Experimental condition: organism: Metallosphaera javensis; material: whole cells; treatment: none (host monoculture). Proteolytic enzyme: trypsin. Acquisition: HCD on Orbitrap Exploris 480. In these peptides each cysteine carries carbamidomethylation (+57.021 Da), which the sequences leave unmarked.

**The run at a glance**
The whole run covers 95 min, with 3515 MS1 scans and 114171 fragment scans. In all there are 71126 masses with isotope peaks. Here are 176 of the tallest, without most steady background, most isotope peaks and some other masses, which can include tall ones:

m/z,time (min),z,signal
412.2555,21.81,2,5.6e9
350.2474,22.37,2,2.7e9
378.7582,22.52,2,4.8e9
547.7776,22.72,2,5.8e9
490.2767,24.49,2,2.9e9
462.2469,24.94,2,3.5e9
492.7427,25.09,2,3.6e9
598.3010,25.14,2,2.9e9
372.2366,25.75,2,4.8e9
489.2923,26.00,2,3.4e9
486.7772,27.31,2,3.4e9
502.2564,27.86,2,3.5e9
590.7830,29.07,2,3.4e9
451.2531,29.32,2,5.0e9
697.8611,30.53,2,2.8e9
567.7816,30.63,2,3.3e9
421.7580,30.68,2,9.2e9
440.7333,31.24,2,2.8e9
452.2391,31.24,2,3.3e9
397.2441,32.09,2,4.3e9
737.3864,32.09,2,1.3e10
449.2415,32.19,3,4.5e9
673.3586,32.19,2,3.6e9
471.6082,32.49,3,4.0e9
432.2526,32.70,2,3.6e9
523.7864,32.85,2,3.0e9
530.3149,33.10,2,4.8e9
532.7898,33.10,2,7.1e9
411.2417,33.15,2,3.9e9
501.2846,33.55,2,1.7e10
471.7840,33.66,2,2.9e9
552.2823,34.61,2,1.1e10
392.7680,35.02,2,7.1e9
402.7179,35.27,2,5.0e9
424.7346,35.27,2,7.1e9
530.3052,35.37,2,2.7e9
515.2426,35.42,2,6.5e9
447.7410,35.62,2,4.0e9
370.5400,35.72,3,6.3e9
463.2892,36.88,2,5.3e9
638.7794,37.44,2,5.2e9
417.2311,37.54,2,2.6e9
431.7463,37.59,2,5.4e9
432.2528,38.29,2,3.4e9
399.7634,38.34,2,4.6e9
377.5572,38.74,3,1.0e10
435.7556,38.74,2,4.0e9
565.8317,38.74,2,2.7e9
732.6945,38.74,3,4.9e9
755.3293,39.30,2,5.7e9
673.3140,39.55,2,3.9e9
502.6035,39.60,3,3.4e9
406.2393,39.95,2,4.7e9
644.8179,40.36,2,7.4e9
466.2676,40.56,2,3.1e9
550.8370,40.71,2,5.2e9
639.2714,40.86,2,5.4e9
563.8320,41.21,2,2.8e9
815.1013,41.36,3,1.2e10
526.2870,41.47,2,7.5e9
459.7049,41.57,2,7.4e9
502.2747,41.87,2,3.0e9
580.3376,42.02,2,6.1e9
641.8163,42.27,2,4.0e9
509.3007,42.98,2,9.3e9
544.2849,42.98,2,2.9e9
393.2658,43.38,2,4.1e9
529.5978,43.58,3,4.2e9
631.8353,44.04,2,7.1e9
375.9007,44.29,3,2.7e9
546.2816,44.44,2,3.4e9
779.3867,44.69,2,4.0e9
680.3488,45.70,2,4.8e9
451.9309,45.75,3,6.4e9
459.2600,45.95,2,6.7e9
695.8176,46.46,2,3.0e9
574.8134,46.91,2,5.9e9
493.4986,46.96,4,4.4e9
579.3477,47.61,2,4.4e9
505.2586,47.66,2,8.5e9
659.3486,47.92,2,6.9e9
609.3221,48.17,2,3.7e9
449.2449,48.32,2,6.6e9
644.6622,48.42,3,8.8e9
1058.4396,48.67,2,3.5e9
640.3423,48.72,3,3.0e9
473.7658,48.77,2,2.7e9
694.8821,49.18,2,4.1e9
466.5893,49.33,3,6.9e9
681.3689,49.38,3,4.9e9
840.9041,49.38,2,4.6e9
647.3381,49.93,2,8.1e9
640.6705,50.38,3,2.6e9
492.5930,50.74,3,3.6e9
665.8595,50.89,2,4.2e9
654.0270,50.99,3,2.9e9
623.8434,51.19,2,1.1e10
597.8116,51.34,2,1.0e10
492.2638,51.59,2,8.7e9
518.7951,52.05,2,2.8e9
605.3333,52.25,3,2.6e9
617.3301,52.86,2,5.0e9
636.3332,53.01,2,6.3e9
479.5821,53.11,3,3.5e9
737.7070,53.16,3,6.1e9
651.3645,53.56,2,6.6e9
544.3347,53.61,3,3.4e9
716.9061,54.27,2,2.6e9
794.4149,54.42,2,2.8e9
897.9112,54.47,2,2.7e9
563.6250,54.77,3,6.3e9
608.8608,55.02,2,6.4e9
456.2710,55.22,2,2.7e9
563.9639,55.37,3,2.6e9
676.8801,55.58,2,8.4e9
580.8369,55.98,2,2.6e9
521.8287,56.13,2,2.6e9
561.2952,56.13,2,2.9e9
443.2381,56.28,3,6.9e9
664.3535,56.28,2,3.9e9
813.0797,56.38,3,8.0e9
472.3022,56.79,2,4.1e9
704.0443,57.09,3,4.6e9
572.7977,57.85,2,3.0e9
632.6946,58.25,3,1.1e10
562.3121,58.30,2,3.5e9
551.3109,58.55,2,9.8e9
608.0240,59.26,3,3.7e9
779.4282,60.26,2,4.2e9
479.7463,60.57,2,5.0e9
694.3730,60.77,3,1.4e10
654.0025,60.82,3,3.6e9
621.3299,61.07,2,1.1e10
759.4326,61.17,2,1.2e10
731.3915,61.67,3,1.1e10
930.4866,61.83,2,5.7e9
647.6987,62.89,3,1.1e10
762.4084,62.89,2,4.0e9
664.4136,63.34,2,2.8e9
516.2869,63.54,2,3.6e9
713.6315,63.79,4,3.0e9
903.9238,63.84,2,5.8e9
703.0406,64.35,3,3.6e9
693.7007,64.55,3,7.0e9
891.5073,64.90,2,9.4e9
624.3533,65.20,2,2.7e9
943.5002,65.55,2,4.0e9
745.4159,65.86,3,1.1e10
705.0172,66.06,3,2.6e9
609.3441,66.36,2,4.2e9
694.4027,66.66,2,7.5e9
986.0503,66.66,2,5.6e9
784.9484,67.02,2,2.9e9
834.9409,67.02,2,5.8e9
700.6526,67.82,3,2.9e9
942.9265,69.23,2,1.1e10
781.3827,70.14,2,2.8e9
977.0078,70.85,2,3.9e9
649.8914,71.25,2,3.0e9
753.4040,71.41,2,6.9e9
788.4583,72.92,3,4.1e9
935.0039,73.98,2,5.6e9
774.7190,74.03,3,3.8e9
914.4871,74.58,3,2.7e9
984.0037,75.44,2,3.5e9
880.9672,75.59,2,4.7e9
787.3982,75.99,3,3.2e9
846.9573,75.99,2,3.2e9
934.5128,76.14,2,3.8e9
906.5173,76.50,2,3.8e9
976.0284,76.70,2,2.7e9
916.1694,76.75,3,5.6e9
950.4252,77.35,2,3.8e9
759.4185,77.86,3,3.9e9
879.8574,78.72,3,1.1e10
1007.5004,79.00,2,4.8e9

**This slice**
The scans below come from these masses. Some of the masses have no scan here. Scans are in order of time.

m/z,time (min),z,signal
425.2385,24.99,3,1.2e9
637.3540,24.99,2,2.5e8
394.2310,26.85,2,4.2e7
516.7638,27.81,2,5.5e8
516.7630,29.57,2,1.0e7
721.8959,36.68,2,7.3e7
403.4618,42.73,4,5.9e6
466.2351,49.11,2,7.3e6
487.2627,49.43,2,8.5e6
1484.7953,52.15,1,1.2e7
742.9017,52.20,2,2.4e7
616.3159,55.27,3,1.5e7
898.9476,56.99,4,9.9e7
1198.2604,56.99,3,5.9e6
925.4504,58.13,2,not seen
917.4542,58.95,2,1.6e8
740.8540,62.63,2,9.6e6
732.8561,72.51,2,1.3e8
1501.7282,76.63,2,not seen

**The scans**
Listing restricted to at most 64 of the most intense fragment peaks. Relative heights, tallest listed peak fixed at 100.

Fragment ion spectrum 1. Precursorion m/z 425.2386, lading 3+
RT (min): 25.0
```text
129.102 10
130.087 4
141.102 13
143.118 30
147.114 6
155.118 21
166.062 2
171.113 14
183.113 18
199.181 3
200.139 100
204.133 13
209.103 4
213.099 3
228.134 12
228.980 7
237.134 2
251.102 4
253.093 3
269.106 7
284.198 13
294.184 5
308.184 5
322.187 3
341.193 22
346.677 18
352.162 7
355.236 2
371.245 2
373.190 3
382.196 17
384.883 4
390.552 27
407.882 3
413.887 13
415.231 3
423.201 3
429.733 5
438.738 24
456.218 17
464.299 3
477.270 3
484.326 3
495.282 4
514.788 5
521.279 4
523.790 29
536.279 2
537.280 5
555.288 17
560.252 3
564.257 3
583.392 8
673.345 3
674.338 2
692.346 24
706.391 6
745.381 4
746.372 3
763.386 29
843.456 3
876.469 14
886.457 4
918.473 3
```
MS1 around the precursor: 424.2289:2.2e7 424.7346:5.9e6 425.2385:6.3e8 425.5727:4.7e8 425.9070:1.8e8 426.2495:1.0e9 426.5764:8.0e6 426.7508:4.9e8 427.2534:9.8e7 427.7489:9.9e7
Candidate: NIGIIAHVDHGK (near certain)
Annotation:
- y1, 147.114
- y2, 204.133
- y3, 341.193
- y4, 456.218
- y5, 555.288
- y6, 692.346
- y6++, 346.677
- y7, 763.386
- y7++, 382.196
- y8, 876.469
- y8++, 438.738
- y9++, 495.282
- y10++, 523.790
- b2, 228.134
- y1-H2O, 129.102
- y1-NH3, 130.087
- y5-H2O, 537.280
- y6-H2O, 674.338
- y7-H2O, 745.381
- y7-H2O++, 373.190
- y8-H2O++, 429.733
- y10-H2O++, 514.788
- a2, 200.139
- int(IG-CO), 143.118
- int(IG), 171.113
- int(AH), 209.103
- int(HV), 237.134
- int(DH), 253.093
- int(IGI), 284.198
- int(IAH), 322.187
- int(HVD), 352.162
- int(GIIA), 355.236
- int(AHVD), 423.201

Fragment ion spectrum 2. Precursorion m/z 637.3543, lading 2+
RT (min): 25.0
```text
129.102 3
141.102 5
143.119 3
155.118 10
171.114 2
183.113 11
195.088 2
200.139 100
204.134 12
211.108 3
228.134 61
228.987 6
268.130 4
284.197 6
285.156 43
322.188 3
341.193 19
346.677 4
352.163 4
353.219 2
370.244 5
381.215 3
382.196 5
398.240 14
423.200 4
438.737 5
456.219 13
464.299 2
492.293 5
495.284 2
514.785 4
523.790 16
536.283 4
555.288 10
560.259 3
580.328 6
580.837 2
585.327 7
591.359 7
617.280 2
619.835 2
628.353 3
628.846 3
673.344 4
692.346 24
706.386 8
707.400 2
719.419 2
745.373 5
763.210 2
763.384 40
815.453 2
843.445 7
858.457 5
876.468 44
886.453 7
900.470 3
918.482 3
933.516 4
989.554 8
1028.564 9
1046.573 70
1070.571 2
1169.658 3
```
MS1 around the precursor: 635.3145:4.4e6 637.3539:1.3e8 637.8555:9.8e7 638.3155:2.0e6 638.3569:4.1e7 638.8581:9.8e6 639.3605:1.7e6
The same neutral mass as scan 1, at another charge and at about the same time. Shared peaks include that scan's y6, y6++, y7, y7++, y8, y8++, y9++ and y10++.
Candidate: NIGIIAHVDHGK (near certain)
Annotation:
- y2, 204.134
- y3, 341.193
- y4, 456.219
- y5, 555.288
- y6, 692.346
- y6++, 346.677
- y7, 763.384
- y7++, 382.196
- y8, 876.468
- y8++, 438.737
- y9, 989.554
- y9++, 495.284
- y10, 1046.573
- y10++, 523.790
- y11++, 580.328
- b2, 228.134
- b3, 285.156
- b4, 398.240
- b7, 719.419
- b9, 933.516
- b10, 1070.571
- y1-H2O, 129.102
- y7-H2O, 745.373
- y8-H2O, 858.457
- y10-H2O, 1028.564
- y10-H2O++, 514.785
- b2-NH3, 211.108
- b3-NH3, 268.130
- b4-NH3, 381.215
- a2, 200.139
- a4, 370.244
- p-H2O++, 628.353
- p-NH3++, 628.846
- int(IG-CO), 143.119
- int(IG), 171.114
- int(HG), 195.088
- int(IGI), 284.197
- int(IAH), 322.188
- int(HVD), 352.163
- int(AHVD), 423.200

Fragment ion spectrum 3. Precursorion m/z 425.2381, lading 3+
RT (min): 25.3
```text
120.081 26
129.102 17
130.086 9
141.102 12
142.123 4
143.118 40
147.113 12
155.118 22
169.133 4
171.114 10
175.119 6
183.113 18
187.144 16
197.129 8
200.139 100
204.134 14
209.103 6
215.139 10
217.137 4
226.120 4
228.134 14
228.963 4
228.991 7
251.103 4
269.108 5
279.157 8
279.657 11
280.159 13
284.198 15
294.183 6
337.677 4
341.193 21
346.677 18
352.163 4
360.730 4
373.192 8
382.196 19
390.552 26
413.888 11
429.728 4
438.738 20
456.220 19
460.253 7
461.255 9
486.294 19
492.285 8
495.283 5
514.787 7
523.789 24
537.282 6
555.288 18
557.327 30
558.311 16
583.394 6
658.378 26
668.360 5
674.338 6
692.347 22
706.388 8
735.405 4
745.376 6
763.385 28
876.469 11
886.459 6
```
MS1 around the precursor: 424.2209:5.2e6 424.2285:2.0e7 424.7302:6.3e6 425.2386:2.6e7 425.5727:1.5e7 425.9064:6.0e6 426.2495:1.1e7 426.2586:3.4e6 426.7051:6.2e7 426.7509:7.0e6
The same precursor as scan 1 and at about the same time. Recurring here: scan 1's y6, y6++, y7, y7++, y8, y8++, y9++ and y10++.
Candidate: NIGIIAHVDHGK (near certain)
Annotation:
- y1, 147.113
- y2, 204.134
- y3, 341.193
- y4, 456.220
- y5, 555.288
- y6, 692.347
- y6++, 346.677
- y7, 763.385
- y7++, 382.196
- y8, 876.469
- y8++, 438.738
- y9++, 495.283
- y10++, 523.789
- b2, 228.134
- y1-H2O, 129.102
- y1-NH3, 130.086
- y5-H2O, 537.282
- y6-H2O, 674.338
- y7-H2O, 745.376
- y7-H2O++, 373.192
- y8-H2O++, 429.728
- y10-H2O++, 514.787
- a2, 200.139
- int(IG-CO), 143.118
- int(IG), 171.114
- int(AH), 209.103
- int(IGI), 284.198
- int(HVD), 352.163

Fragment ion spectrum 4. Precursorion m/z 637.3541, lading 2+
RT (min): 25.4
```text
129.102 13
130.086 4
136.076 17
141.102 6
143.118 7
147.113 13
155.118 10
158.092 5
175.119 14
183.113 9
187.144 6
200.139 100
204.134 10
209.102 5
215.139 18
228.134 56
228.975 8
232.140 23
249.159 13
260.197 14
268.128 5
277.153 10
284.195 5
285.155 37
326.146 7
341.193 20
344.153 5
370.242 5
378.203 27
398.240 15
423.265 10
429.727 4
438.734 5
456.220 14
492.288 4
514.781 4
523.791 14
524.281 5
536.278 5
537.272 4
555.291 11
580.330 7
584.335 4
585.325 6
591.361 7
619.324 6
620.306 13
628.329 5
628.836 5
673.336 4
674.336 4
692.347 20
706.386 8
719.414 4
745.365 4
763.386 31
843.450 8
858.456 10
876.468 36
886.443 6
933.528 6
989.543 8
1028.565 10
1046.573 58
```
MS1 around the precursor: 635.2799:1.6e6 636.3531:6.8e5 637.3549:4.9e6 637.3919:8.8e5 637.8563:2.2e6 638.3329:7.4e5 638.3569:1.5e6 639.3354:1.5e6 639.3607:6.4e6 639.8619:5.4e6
Same neutral mass as scan 1, at another charge and at about the same time. The peaks in common include scan 1's y3, y4, y5, y6, y7, y8, y8++ and y10++.
Candidate: NIGIIAHVDHGK (near certain)
Annotation:
- y1, 147.113
- y2, 204.134
- y3, 341.193
- y4, 456.220
- y5, 555.291
- y6, 692.347
- y7, 763.386
- y8, 876.468
- y8++, 438.734
- y9, 989.543
- y10, 1046.573
- y10++, 523.791
- y11++, 580.330
- b2, 228.134
- b3, 285.155
- b4, 398.240
- b7, 719.414
- y1-H2O, 129.102
- y1-NH3, 130.086
- y5-H2O, 537.272
- y6-H2O, 674.336
- y8-H2O, 858.456
- y10-H2O, 1028.565
- y10-H2O++, 514.781
- b3-NH3, 268.128
- a2, 200.139
- a4, 370.242
- p-NH3++, 628.836
- int(AH), 209.102
- int(IGI), 284.195

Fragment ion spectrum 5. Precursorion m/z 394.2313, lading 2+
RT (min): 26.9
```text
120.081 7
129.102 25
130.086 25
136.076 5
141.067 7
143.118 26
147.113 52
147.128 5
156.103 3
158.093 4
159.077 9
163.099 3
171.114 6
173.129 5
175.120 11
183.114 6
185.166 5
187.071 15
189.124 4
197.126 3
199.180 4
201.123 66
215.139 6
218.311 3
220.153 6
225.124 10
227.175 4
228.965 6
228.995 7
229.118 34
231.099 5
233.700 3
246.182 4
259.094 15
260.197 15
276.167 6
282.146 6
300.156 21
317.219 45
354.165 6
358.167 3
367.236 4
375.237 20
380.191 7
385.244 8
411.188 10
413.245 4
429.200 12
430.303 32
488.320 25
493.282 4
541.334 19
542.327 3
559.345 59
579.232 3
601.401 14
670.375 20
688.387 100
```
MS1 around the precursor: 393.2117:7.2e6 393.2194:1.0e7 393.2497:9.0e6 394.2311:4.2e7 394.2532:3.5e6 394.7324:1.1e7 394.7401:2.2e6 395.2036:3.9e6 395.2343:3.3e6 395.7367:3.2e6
Candidate: VEEIGIK (near certain)
Annotation:
- y1, 147.113
- y2, 260.197
- y3, 317.219
- y4, 430.303
- y5, 559.345
- y6, 688.387
- b2, 229.118
- y1-H2O, 129.102
- y1-NH3, 130.086
- y5-H2O, 541.334
- y6-H2O, 670.375
- a2, 201.123
- int(IG-CO), 143.118
- int(IG), 171.114
- int(EE-CO), 231.099
- int(EE), 259.094
- int(EIG-H2O), 282.146
- int(EIG), 300.156
- int(EEIG), 429.200

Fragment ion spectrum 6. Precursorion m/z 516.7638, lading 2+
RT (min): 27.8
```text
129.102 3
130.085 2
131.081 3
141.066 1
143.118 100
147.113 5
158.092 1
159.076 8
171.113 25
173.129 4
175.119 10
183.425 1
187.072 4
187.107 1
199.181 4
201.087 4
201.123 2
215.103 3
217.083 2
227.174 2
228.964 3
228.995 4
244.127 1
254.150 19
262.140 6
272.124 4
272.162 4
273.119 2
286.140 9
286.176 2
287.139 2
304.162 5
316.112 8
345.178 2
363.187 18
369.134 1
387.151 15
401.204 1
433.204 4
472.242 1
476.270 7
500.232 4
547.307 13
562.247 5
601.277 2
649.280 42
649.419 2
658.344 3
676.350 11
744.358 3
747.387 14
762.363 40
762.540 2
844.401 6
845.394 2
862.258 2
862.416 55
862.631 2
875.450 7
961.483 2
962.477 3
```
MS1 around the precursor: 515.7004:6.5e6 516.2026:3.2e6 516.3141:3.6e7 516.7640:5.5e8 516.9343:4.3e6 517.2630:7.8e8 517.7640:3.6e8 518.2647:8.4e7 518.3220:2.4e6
Candidate: AVDAEALTDK (near certain)
Annotation:
- y1, 147.113
- y2, 262.140
- y3, 363.187
- y4, 476.270
- y5, 547.307
- y6, 676.350
- y7, 747.387
- y8, 862.416
- y9, 961.483
- b2, 171.113
- b3, 286.140
- y1-H2O, 129.102
- y1-NH3, 130.085
- y2-H2O, 244.127
- y3-H2O, 345.178
- y6-H2O, 658.344
- y8-H2O, 844.401
- y8-NH3, 845.394
- y9-H2O++, 472.242
- a2, 143.118
- int(DA), 187.072
- int(VD-CO), 187.107
- int(AE), 201.087
- int(VD), 215.103
- int(TD), 217.083
- int(AEA), 272.124
- int(ALT), 286.176
- int(DAE), 316.112
- int(DAEA), 387.151
- int(ALTD), 401.204
Likely co-fragmented peptide: ASILSEEER/2 at m/z 517.26, with b2 159.076, y1 175.119, b3 272.162, y2 304.162, y3 433.204, y4 562.247, y5 649.280, y6 762.363, y7 875.450, y8 962.477

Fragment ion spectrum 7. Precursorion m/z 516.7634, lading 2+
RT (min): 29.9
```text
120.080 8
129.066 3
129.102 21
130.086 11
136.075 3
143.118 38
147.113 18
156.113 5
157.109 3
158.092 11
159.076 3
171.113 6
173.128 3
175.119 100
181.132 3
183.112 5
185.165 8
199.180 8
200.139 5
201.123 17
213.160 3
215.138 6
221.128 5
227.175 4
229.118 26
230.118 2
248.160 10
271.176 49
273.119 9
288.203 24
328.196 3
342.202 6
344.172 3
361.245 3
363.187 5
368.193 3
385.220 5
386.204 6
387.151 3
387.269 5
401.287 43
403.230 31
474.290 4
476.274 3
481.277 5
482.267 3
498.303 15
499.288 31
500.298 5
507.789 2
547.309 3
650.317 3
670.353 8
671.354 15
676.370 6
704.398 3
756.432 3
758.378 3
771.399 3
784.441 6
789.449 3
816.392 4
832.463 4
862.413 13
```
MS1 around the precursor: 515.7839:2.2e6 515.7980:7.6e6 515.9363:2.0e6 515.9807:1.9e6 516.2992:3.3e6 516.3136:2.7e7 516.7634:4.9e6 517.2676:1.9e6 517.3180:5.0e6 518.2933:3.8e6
The same precursor as scan 6, but 2 min later. Recurring here: scan 6's b2, y1, y3, y4, y5 and y8.
Candidate: AVDAEALTDK (near certain)
Annotation:
- y1, 147.113
- y3, 363.187
- y4, 476.274
- y5, 547.309
- y8, 862.413
- b2, 171.113
- b7, 670.353
- b8, 771.399
- y1-H2O, 129.102
- y1-NH3, 130.086
- a2, 143.118

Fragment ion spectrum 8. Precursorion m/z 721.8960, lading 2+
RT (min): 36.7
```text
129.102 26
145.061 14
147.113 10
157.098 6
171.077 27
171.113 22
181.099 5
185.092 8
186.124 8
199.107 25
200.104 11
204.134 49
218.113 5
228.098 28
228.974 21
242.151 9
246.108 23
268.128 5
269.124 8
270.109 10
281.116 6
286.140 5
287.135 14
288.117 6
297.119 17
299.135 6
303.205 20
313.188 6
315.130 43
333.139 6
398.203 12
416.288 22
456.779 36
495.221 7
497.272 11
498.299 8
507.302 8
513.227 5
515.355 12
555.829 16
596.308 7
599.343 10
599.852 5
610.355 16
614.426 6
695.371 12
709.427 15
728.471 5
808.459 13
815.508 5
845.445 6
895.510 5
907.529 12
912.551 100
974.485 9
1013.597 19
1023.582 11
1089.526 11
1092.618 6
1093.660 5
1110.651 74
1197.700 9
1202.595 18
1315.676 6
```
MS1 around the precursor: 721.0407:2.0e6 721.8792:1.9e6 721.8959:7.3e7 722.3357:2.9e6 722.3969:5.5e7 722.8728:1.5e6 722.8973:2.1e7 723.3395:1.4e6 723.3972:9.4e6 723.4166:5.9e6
Candidate: SGTSPTPSNVVLVGK (near certain)
Annotation:
- y1, 147.113
- y2, 204.134
- y3, 303.205
- y4, 416.288
- y5, 515.355
- y6, 614.426
- y7, 728.471
- y8, 815.508
- y9, 912.551
- y9++, 456.779
- y10, 1013.597
- y10++, 507.302
- y11, 1110.651
- y11++, 555.829
- y12++, 599.343
- b2, 145.061
- b3, 246.108
- b4, 333.139
- y1-H2O, 129.102
- y2-H2O, 186.124
- y10-H2O++, 498.299
- b3-H2O, 228.098
- b4-H2O, 315.130
- b6-H2O, 513.227
- a3, 218.113
- int(VG), 157.098
- int(PT-CO), 171.113
- int(PT-H2O), 181.099
- int(SP), 185.092
- int(PT), 199.107
- int(TSP-H2O), 268.128
- int(TSP), 286.140
- int(PSN), 299.135
- int(NVV), 313.188
- int(PSNV), 398.203
- int(PSNVV), 497.272
- int(PTPSNV), 596.308
- int(PSNVVL), 610.355

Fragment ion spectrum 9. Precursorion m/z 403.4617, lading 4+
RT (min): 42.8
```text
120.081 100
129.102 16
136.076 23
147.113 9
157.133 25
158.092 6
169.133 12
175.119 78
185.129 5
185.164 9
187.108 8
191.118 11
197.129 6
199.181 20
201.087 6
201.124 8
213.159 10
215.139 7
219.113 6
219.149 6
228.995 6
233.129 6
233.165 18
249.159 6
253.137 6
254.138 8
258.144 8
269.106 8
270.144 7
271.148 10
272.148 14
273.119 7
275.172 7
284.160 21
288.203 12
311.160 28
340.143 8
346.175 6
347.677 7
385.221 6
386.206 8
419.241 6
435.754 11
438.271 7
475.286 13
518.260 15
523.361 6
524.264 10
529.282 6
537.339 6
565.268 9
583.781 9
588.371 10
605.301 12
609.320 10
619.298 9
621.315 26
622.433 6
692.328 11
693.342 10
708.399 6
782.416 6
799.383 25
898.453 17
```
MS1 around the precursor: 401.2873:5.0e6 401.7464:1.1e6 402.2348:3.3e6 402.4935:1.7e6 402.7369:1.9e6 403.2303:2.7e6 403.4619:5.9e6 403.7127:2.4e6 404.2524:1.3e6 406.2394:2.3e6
Candidate: LLFAMHVGHGEFPR (near certain)
Annotation:
- y1, 175.119
- y3, 419.241
- y5, 605.301
- y7, 799.383
- y8, 898.453
- y9++, 518.260
- y10++, 583.781
- y11++, 619.298
- y1-NH3, 158.092
- a2, 199.181
- int(AMH), 340.143
- imm. F, 120.081

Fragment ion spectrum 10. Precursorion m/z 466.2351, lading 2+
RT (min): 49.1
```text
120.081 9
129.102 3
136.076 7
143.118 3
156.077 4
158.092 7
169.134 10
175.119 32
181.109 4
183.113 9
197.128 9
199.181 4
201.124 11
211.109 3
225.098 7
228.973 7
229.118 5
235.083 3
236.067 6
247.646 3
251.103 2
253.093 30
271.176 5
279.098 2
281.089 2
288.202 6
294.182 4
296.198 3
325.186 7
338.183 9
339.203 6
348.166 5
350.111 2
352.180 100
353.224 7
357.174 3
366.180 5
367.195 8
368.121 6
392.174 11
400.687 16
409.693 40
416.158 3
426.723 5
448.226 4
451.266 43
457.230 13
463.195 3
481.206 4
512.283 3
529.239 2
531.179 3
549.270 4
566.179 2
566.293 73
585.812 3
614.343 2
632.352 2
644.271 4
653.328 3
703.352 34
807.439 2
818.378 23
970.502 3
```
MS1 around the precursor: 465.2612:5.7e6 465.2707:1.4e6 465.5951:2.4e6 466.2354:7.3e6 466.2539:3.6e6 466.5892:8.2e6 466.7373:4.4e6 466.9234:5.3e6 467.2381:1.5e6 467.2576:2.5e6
Candidate: LDHDYLR (near certain)
Annotation:
- y1, 175.119
- y2, 288.202
- y3, 451.266
- y4, 566.293
- y5, 703.352
- y5++, 352.180
- y6, 818.378
- y6++, 409.693
- b2, 229.118
- b3, 366.180
- b4, 481.206
- b5, 644.271
- y1-NH3, 158.092
- y2-NH3, 271.176
- y4-NH3, 549.270
- y6-H2O++, 400.687
- b2-H2O, 211.109
- b3-H2O, 348.166
- b4-H2O, 463.195
- a2, 201.124
- a3, 338.183
- p-H2O++, 457.230
- int(DH-CO), 225.098
- int(DY-CO), 251.103
- int(DH), 253.093
- int(DY), 279.098
- int(DHD), 368.121
- int(HDY), 416.158
- int(HDYL), 529.239
- imm. Y, 136.076

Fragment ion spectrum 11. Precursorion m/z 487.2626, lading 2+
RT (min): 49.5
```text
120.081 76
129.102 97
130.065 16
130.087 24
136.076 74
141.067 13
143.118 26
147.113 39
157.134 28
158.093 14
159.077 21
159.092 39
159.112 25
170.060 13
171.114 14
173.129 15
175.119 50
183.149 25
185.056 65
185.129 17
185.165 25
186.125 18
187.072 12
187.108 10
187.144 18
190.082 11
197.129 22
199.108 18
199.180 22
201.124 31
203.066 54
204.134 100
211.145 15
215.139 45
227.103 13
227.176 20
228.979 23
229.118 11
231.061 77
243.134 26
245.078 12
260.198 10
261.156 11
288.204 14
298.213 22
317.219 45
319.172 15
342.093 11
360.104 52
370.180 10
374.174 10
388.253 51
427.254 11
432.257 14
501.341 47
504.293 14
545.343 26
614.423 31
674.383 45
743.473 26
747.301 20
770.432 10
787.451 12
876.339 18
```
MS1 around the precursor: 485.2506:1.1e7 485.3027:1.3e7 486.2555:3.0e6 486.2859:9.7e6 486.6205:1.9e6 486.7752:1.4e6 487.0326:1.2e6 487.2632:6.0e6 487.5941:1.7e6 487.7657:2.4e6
Candidate: DDELLAIGK (near certain)
Annotation:
- y1, 147.113
- y2, 204.134
- y3, 317.219
- y4, 388.253
- y5, 501.341
- y6, 614.423
- y7, 743.473
- b2, 231.061
- b3, 360.104
- y1-H2O, 129.102
- y1-NH3, 130.087
- y2-H2O, 186.125
- y2-NH3, 187.108
- b3-H2O, 342.093
- a2, 203.066
- int(LLA), 298.213
- int(ELLA), 427.254

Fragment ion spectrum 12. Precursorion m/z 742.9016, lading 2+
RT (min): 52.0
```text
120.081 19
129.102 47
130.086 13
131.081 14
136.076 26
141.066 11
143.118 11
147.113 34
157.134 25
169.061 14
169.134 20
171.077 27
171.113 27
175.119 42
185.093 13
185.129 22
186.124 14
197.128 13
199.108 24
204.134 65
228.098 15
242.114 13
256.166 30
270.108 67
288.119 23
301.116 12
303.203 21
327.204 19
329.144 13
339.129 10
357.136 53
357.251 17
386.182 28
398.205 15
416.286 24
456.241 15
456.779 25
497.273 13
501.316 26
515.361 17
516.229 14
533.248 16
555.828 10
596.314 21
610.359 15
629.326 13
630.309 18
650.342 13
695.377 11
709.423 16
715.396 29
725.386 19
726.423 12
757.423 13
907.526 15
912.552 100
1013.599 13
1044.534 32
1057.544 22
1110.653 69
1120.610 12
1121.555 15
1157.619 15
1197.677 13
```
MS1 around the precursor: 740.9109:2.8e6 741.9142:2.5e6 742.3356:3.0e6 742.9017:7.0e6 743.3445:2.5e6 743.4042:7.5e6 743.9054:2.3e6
Compared with scan 8, this peptide measures about 42.01 Da heavier. The peaks in common include that scan's y3, y4, y5, y9, y9++, y10, y11 and y11++. Shifted by that mass: that scan's b3 to 288.119.
Candidate: [Acetyl]-SGTSPTPSNVVLVGK (near certain)
Annotation:
- y1, 147.113
- y2, 204.134
- y3, 303.203
- y4, 416.286
- y5, 515.361
- y9, 912.552
- y9++, 456.779
- y10, 1013.599
- y11, 1110.653
- y11++, 555.828
- y12, 1197.677
- b3, 288.119
- y1-H2O, 129.102
- y1-NH3, 130.086
- y2-H2O, 186.124
- b2-H2O, 169.061
- b3-H2O, 270.108
- b4-H2O, 357.136
- int(PSNV), 398.205
- int(PSNVV), 497.273
- int(PSNVVL), 610.359

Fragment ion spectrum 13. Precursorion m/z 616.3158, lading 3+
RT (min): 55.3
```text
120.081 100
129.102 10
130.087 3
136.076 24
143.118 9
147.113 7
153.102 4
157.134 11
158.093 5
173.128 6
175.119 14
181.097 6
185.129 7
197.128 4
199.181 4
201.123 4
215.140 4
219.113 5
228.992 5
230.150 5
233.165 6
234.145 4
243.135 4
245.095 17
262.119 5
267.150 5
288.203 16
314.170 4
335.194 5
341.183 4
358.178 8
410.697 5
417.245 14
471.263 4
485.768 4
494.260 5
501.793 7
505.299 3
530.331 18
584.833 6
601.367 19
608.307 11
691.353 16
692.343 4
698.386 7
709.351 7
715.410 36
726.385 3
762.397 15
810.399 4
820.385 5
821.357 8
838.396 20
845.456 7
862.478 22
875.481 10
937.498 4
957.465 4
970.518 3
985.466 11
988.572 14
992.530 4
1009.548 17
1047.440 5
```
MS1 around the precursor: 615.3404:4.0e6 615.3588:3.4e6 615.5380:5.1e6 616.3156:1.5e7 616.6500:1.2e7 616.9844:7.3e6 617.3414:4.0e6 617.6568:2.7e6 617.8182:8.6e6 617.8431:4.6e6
Candidate: SK[Methyl]TYNTEFFNALELR (very likely)
Annotation:
- y1, 175.119
- y2, 288.203
- y3, 417.245
- y4, 530.331
- y5, 601.367
- y6, 715.410
- y7, 862.478
- y8, 1009.548
- b2, 230.150
- b4, 494.260
- b5, 608.307
- b6, 709.351
- b7, 838.396
- b8, 985.466
- y1-NH3, 158.093
- y6-NH3, 698.386
- y7-NH3, 845.456
- y8-NH3, 992.530
- b3-NH3, 314.170
- b7-H2O, 820.385
- b7-H2O++, 410.697
- a7, 810.399
- a8, 957.465
- int(AL-CO), 157.134
- int(AL), 185.129
- int(LE-CO), 215.140
- int(LE), 243.135
- int(FN), 262.119
- imm. F, 120.081
- imm. Y, 136.076

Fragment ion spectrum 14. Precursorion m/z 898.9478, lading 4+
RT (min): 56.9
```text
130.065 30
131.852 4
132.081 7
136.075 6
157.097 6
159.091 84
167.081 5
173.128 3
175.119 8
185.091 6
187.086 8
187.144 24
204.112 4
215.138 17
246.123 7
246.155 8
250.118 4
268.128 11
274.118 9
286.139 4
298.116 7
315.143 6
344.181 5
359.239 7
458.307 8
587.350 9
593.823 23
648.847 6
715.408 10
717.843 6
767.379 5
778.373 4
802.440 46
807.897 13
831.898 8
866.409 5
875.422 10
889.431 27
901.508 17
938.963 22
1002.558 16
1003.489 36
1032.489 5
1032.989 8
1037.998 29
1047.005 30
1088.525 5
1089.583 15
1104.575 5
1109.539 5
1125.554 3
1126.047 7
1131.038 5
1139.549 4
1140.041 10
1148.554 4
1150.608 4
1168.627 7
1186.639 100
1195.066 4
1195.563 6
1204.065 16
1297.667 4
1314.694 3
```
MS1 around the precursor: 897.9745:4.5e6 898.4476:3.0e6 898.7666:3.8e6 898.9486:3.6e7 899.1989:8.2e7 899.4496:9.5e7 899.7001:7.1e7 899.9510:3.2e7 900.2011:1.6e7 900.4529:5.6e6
Candidate: TIEPIEHQRPSYYYVESWQPSTVSQEVIAR (near certain)
Annotation:
- y1, 175.119
- y2, 246.155
- y3, 359.239
- y4, 458.307
- y5, 587.350
- y6, 715.408
- y7, 802.440
- y8, 901.508
- y9, 1002.558
- y10, 1089.583
- y11, 1186.639
- y11++, 593.823
- y12, 1314.694
- b2, 215.138
- b3, 344.181
- b9, 1104.575
- b13++, 807.897
- b14++, 889.431
- b15++, 938.963
- b16++, 1003.489
- b17++, 1047.005
- b18++, 1140.041
- b19++, 1204.065
- y11-H2O, 1168.627
- y12-NH3, 1297.667
- y12-H2O++, 648.847
- b17-H2O++, 1037.998
- b18-H2O++, 1131.038
- b19-H2O++, 1195.066
- b19-NH3++, 1195.563
- a2, 187.144
- int(PS-CO), 157.097
- int(PS-H2O), 167.081
- int(PS), 185.091
- int(SW-CO), 246.123
- int(PST-H2O), 268.128
- int(SW), 274.118
- int(PST), 286.139
- int(WQ), 315.143
- imm. Y, 136.075
- imm. W, 159.091

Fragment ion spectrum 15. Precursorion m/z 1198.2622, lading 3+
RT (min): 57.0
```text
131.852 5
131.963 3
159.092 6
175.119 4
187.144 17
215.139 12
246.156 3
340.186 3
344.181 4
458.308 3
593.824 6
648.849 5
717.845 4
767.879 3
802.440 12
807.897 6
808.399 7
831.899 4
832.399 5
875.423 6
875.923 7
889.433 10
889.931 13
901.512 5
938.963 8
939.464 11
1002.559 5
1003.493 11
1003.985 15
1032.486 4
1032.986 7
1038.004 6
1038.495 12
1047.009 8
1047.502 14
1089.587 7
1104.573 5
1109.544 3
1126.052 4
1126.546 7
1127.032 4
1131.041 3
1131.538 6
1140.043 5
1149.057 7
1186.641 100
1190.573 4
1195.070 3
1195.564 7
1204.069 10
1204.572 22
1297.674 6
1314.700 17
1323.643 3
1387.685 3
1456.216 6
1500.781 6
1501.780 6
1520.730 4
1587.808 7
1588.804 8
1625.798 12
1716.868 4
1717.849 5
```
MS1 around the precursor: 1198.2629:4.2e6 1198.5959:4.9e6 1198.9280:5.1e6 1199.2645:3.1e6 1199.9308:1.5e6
Same neutral mass as scan 14, in a different charge state and at about the same time. Shared peaks include that scan's y4, y7, y8, y9, y10, y11, y11++ and y12.
Candidate: TIEPIEHQRPSYYYVESWQPSTVSQEVIAR (near certain)
Annotation:
- y1, 175.119
- y2, 246.156
- y4, 458.308
- y7, 802.440
- y8, 901.512
- y9, 1002.559
- y10, 1089.587
- y11, 1186.641
- y11++, 593.824
- y12, 1314.700
- y13, 1500.781
- y14, 1587.808
- y15, 1716.868
- b2, 215.139
- b3, 344.181
- b9, 1104.573
- b13++, 807.897
- b14++, 889.433
- b15++, 938.963
- b16++, 1003.493
- b17++, 1047.009
- b18++, 1140.043
- b19++, 1204.069
- y12-NH3, 1297.674
- y12-H2O++, 648.849
- b12-NH3++, 717.845
- b17-H2O++, 1038.004
- b17-NH3++, 1038.495
- b18-H2O++, 1131.041
- b18-NH3++, 1131.538
- b19-H2O++, 1195.070
- b19-NH3++, 1195.564
- a2, 187.144
- int(IEP), 340.186
- imm. W, 159.092
- b13++ isotope, 808.399
- b14++ isotope, 889.931
- b15++ isotope, 939.464
- b17++ isotope, 1047.502
- b19++ isotope, 1204.572
- y13 isotope, 1501.780
- y14 isotope, 1588.804

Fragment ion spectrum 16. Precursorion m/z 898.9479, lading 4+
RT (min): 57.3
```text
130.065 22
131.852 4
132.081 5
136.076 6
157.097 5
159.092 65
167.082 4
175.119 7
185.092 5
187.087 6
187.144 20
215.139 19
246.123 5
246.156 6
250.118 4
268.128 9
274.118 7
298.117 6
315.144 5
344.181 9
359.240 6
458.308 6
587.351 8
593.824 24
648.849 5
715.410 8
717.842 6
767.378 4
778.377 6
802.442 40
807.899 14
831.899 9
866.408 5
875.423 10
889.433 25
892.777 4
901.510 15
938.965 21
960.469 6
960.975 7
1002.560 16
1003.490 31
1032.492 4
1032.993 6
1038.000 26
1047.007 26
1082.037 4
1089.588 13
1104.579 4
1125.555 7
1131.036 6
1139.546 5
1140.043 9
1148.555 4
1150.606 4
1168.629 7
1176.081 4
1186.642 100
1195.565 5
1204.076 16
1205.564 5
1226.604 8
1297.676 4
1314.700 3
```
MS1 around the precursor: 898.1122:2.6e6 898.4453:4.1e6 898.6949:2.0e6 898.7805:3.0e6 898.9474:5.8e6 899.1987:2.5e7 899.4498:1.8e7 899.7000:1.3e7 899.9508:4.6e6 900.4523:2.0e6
The same precursor as scan 14 and at about the same time. Shared peaks include that scan's y6, y7, y8, y9, y10, y11, y11++ and y12.
Candidate: TIEPIEHQRPSYYYVESWQPSTVSQEVIAR (near certain)
Annotation:
- y1, 175.119
- y2, 246.156
- y3, 359.240
- y4, 458.308
- y5, 587.351
- y6, 715.410
- y7, 802.442
- y8, 901.510
- y9, 1002.560
- y10, 1089.588
- y11, 1186.642
- y11++, 593.824
- y12, 1314.700
- b2, 215.139
- b3, 344.181
- b9, 1104.579
- b13++, 807.899
- b14++, 889.433
- b15++, 938.965
- b16++, 1003.490
- b17++, 1047.007
- b18++, 1140.043
- b19++, 1204.076
- y11-H2O, 1168.629
- y12-NH3, 1297.676
- y12-H2O++, 648.849
- b17-H2O++, 1038.000
- b18-H2O++, 1131.036
- b19-NH3++, 1195.565
- a2, 187.144
- int(PS-CO), 157.097
- int(PS-H2O), 167.082
- int(PS), 185.092
- int(SW-CO), 246.123
- int(SW), 274.118
- int(WQ), 315.144
- imm. Y, 136.076
- imm. W, 159.092

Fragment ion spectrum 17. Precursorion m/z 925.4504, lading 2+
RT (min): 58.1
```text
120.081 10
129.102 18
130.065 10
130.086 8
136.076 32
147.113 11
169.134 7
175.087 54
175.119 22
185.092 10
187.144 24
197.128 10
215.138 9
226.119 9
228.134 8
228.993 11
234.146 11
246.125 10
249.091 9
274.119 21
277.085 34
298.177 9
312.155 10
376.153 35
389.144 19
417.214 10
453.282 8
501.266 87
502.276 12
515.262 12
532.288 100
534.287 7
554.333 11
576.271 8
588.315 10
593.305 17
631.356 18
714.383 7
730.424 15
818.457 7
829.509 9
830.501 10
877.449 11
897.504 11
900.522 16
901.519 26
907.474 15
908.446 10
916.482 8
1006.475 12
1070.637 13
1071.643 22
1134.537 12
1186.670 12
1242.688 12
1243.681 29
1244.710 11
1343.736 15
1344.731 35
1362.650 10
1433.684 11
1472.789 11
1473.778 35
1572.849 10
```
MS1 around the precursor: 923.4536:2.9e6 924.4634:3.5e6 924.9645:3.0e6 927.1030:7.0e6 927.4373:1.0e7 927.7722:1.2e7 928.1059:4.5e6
Candidate: TIW[Oxidation]ADIQEYNVPQEK (very likely)
Annotation:
- y1, 147.113
- y4, 501.266
- y6, 714.383
- y7, 877.449
- y8, 1006.475
- y9, 1134.537
- y11, 1362.650
- y12, 1433.684
- b2, 215.138
- b3, 417.214
- y1-H2O, 129.102
- y1-NH3, 130.086
- b2-H2O, 197.128
- a2, 187.144
- int(W[Oxidation]AD), 389.144
- imm. Y, 136.076

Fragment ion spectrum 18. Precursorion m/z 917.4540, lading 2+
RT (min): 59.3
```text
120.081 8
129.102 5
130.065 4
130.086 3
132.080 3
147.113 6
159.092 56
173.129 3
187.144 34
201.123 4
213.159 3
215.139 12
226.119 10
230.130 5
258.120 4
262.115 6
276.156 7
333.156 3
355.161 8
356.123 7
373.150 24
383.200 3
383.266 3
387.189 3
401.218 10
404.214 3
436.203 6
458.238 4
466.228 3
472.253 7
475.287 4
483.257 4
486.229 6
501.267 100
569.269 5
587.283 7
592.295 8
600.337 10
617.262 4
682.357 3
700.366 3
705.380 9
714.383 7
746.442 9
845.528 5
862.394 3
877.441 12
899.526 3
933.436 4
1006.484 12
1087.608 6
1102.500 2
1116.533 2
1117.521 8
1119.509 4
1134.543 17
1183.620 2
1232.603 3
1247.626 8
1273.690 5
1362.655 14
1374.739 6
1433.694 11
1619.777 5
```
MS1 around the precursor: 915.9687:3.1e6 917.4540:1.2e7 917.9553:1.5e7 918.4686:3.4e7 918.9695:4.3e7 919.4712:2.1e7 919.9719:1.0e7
Against scan 17, the neutral mass is about 15.99 Da lighter. Shared peaks include scan 17's y1, y4, y6, y7, y8, y9, y11 and y12. Moved by the same mass: scan 17's b3 to 401.218.
Candidate: TIWADIQEYNVPQEK (near certain)
Annotation:
- y1, 147.113
- y2, 276.156
- y3, 404.214
- y4, 501.267
- y5, 600.337
- y6, 714.383
- y7, 877.441
- y8, 1006.484
- y9, 1134.543
- y10, 1247.626
- y11, 1362.655
- y12, 1433.694
- y13, 1619.777
- b2, 215.139
- b3, 401.218
- b4, 472.253
- b5, 587.283
- b6, 700.366
- y1-H2O, 129.102
- y1-NH3, 130.086
- y3-NH3, 387.189
- y4-H2O, 483.257
- y9-H2O, 1116.533
- y9-NH3, 1117.521
- b5-H2O, 569.269
- b6-H2O, 682.357
- a2, 187.144
- int(PQ), 226.119
- int(PQE), 355.161
- int(WAD), 373.150
- imm. W, 159.092

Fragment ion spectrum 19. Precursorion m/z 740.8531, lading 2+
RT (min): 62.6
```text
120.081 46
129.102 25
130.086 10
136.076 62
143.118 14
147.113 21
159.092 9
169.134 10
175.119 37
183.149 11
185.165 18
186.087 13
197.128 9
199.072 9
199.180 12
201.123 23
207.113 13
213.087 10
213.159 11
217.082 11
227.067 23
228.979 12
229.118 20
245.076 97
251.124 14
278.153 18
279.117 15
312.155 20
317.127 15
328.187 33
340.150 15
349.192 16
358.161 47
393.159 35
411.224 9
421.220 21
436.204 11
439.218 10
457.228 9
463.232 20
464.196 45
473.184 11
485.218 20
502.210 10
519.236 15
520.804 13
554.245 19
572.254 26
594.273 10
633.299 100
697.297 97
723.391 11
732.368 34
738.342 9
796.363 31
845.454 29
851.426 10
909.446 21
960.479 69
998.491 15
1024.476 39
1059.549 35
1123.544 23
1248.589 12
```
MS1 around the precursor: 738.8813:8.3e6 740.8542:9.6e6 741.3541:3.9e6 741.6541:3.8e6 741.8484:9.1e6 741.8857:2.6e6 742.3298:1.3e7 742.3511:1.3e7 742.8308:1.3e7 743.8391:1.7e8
Candidate: EDIVDLVPDYM[Oxidation]R (near certain)
Annotation:
- y1, 175.119
- y3, 485.218
- y5, 697.297
- y6, 796.363
- y7, 909.446
- y8, 1024.476
- y9, 1123.544
- b2, 245.076
- b3, 358.161
- b4, 457.228
- b5, 572.254
- y3-CH4SO, 421.220
- y5-CH4SO, 633.299
- y6-CH4SO, 732.368
- y7-CH4SO, 845.454
- y8-CH4SO, 960.479
- y9-CH4SO, 1059.549
- b2-H2O, 227.067
- b3-H2O, 340.150
- b4-H2O, 439.218
- b5-H2O, 554.245
- a2, 217.082
- int(VPD), 312.155
- int(DIV), 328.187
- imm. Y, 136.076

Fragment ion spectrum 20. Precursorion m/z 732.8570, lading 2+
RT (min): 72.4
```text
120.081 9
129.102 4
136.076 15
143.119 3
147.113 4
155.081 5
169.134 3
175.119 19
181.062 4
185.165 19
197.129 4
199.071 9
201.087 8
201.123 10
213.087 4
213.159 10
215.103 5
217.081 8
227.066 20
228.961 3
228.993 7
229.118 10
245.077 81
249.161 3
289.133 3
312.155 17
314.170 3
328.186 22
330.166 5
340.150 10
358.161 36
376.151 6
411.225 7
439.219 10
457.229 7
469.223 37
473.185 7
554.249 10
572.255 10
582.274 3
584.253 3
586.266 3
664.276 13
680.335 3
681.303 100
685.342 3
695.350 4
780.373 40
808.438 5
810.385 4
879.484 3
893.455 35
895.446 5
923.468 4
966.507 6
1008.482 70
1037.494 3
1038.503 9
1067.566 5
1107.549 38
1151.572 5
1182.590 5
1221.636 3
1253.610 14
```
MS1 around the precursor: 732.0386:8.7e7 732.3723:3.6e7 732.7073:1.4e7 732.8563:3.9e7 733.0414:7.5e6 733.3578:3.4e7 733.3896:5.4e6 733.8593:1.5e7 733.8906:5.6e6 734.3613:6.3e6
Against scan 19, this peptide measures about 15.99 Da lighter. Recurring here: that scan's b2, b3, b4, b5 and y1. Moved by the same mass: scan 19's y3 to 469.223, y5 to 681.303, y6 to 780.373, y7 to 893.455, y8 to 1008.482.
Candidate: EDIVDLVPDYMR (near certain)
Annotation:
- y1, 175.119
- y3, 469.223
- y4, 584.253
- y5, 681.303
- y6, 780.373
- y7, 893.455
- y8, 1008.482
- y9, 1107.549
- b2, 245.077
- b3, 358.161
- b4, 457.229
- b5, 572.255
- b6, 685.342
- y2-NH3, 289.133
- y5-NH3, 664.276
- b2-H2O, 227.066
- b3-H2O, 340.150
- b4-H2O, 439.219
- b5-H2O, 554.249
- a2, 217.081
- a3, 330.166
- int(VP-CO), 169.134
- int(IV-CO), 185.165
- int(VP), 197.129
- int(DI-CO), 201.123
- int(PD), 213.087
- int(IV), 213.159
- int(VD), 215.103
- int(DI), 229.118
- int(VPD), 312.155
- int(DIV), 328.186
- int(PDY), 376.151
- imm. Y, 136.076

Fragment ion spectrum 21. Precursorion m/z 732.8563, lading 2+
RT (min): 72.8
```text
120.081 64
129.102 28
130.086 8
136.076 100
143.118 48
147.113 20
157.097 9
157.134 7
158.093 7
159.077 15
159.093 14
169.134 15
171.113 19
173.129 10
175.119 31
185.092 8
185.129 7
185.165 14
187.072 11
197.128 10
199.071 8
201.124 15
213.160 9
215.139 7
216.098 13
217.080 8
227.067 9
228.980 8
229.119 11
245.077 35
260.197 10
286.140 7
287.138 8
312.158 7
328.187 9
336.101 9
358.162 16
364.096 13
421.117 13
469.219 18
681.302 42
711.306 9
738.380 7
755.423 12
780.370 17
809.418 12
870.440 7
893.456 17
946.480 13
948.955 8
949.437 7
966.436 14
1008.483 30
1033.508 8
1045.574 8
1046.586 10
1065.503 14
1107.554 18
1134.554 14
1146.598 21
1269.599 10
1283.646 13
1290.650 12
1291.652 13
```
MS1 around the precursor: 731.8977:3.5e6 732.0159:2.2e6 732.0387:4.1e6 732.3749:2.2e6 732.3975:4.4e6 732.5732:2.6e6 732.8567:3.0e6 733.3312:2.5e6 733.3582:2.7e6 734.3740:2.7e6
The same precursor as scan 20 and at about the same time. Recurring here: scan 20's b3, y1, y3, y5, y6, y7, y8 and y9.
Candidate: EDIVDLVPDYMR (near certain)
Annotation:
- y1, 175.119
- y3, 469.219
- y5, 681.302
- y6, 780.370
- y7, 893.456
- y8, 1008.483
- y9, 1107.554
- b2, 245.077
- b3, 358.162
- y1-NH3, 158.093
- b2-H2O, 227.067
- a2, 217.080
- int(VPD), 312.158
- int(DIV), 328.187
- imm. Y, 136.076

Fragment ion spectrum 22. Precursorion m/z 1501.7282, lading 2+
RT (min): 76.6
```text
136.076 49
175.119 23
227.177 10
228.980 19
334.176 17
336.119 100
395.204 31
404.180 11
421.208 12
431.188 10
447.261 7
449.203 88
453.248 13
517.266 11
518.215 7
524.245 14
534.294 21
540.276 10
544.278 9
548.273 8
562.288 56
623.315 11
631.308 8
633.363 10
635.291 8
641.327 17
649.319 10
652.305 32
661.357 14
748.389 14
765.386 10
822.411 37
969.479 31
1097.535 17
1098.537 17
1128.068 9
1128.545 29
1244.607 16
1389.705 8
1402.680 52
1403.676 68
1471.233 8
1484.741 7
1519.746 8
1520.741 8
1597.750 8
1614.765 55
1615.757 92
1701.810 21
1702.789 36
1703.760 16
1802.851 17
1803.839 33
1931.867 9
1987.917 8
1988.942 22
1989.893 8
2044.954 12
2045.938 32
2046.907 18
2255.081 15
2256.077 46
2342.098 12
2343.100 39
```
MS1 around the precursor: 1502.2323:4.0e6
Candidate: DGYLLVSPLGGQTSPDGTFQFGIQEGYR (near certain)
Annotation:
- y1, 175.119
- y3, 395.204
- y4, 524.245
- y5, 652.305
- y6, 765.386
- y7, 822.411
- y8, 969.479
- y9, 1097.535
- y10, 1244.607
- y12, 1402.680
- y14, 1614.765
- y16, 1802.851
- y18, 1987.917
- y19, 2044.954
- y21, 2255.081
- y22, 2342.098
- b3, 336.119
- b4, 449.203
- b5, 562.288
- b6, 661.357
- b7, 748.389
- b4-H2O, 431.188
- b5-H2O, 544.278
- a4, 421.208
- a5, 534.294
- a6, 633.363
- int(LL), 227.177
- int(GYL), 334.176
- int(GYLL), 447.261
- int(PLGGQ), 453.248
- imm. Y, 136.076
- y9 isotope, 1098.537
- y12 isotope, 1403.676
- y14 isotope, 1615.757
- y16 isotope, 1803.839

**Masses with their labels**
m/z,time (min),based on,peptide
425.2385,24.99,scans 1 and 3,NIGIIAHVDHGK
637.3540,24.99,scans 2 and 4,NIGIIAHVDHGK
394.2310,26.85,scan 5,VEEIGIK
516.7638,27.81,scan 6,AVDAEALTDK
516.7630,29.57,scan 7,AVDAEALTDK
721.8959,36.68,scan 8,SGTSPTPSNVVLVGK
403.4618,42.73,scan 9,LLFAMHVGHGEFPR
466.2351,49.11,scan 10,LDHDYLR
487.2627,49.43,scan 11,DDELLAIGK
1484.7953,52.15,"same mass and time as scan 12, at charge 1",[Acetyl]-SGTSPTPSNVVLVGK
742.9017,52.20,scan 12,[Acetyl]-SGTSPTPSNVVLVGK
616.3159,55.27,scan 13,SK[Methyl]TYNTEFFNALELR
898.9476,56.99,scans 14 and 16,TIEPIEHQRPSYYYVESWQPSTVSQEVIAR
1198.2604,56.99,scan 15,TIEPIEHQRPSYYYVESWQPSTVSQEVIAR
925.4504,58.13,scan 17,TIW[Oxidation]ADIQEYNVPQEK
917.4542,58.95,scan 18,TIWADIQEYNVPQEK
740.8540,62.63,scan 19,EDIVDLVPDYM[Oxidation]R
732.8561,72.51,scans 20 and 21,EDIVDLVPDYMR
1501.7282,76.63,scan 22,DGYLLVSPLGGQTSPDGTFQFGIQEGYR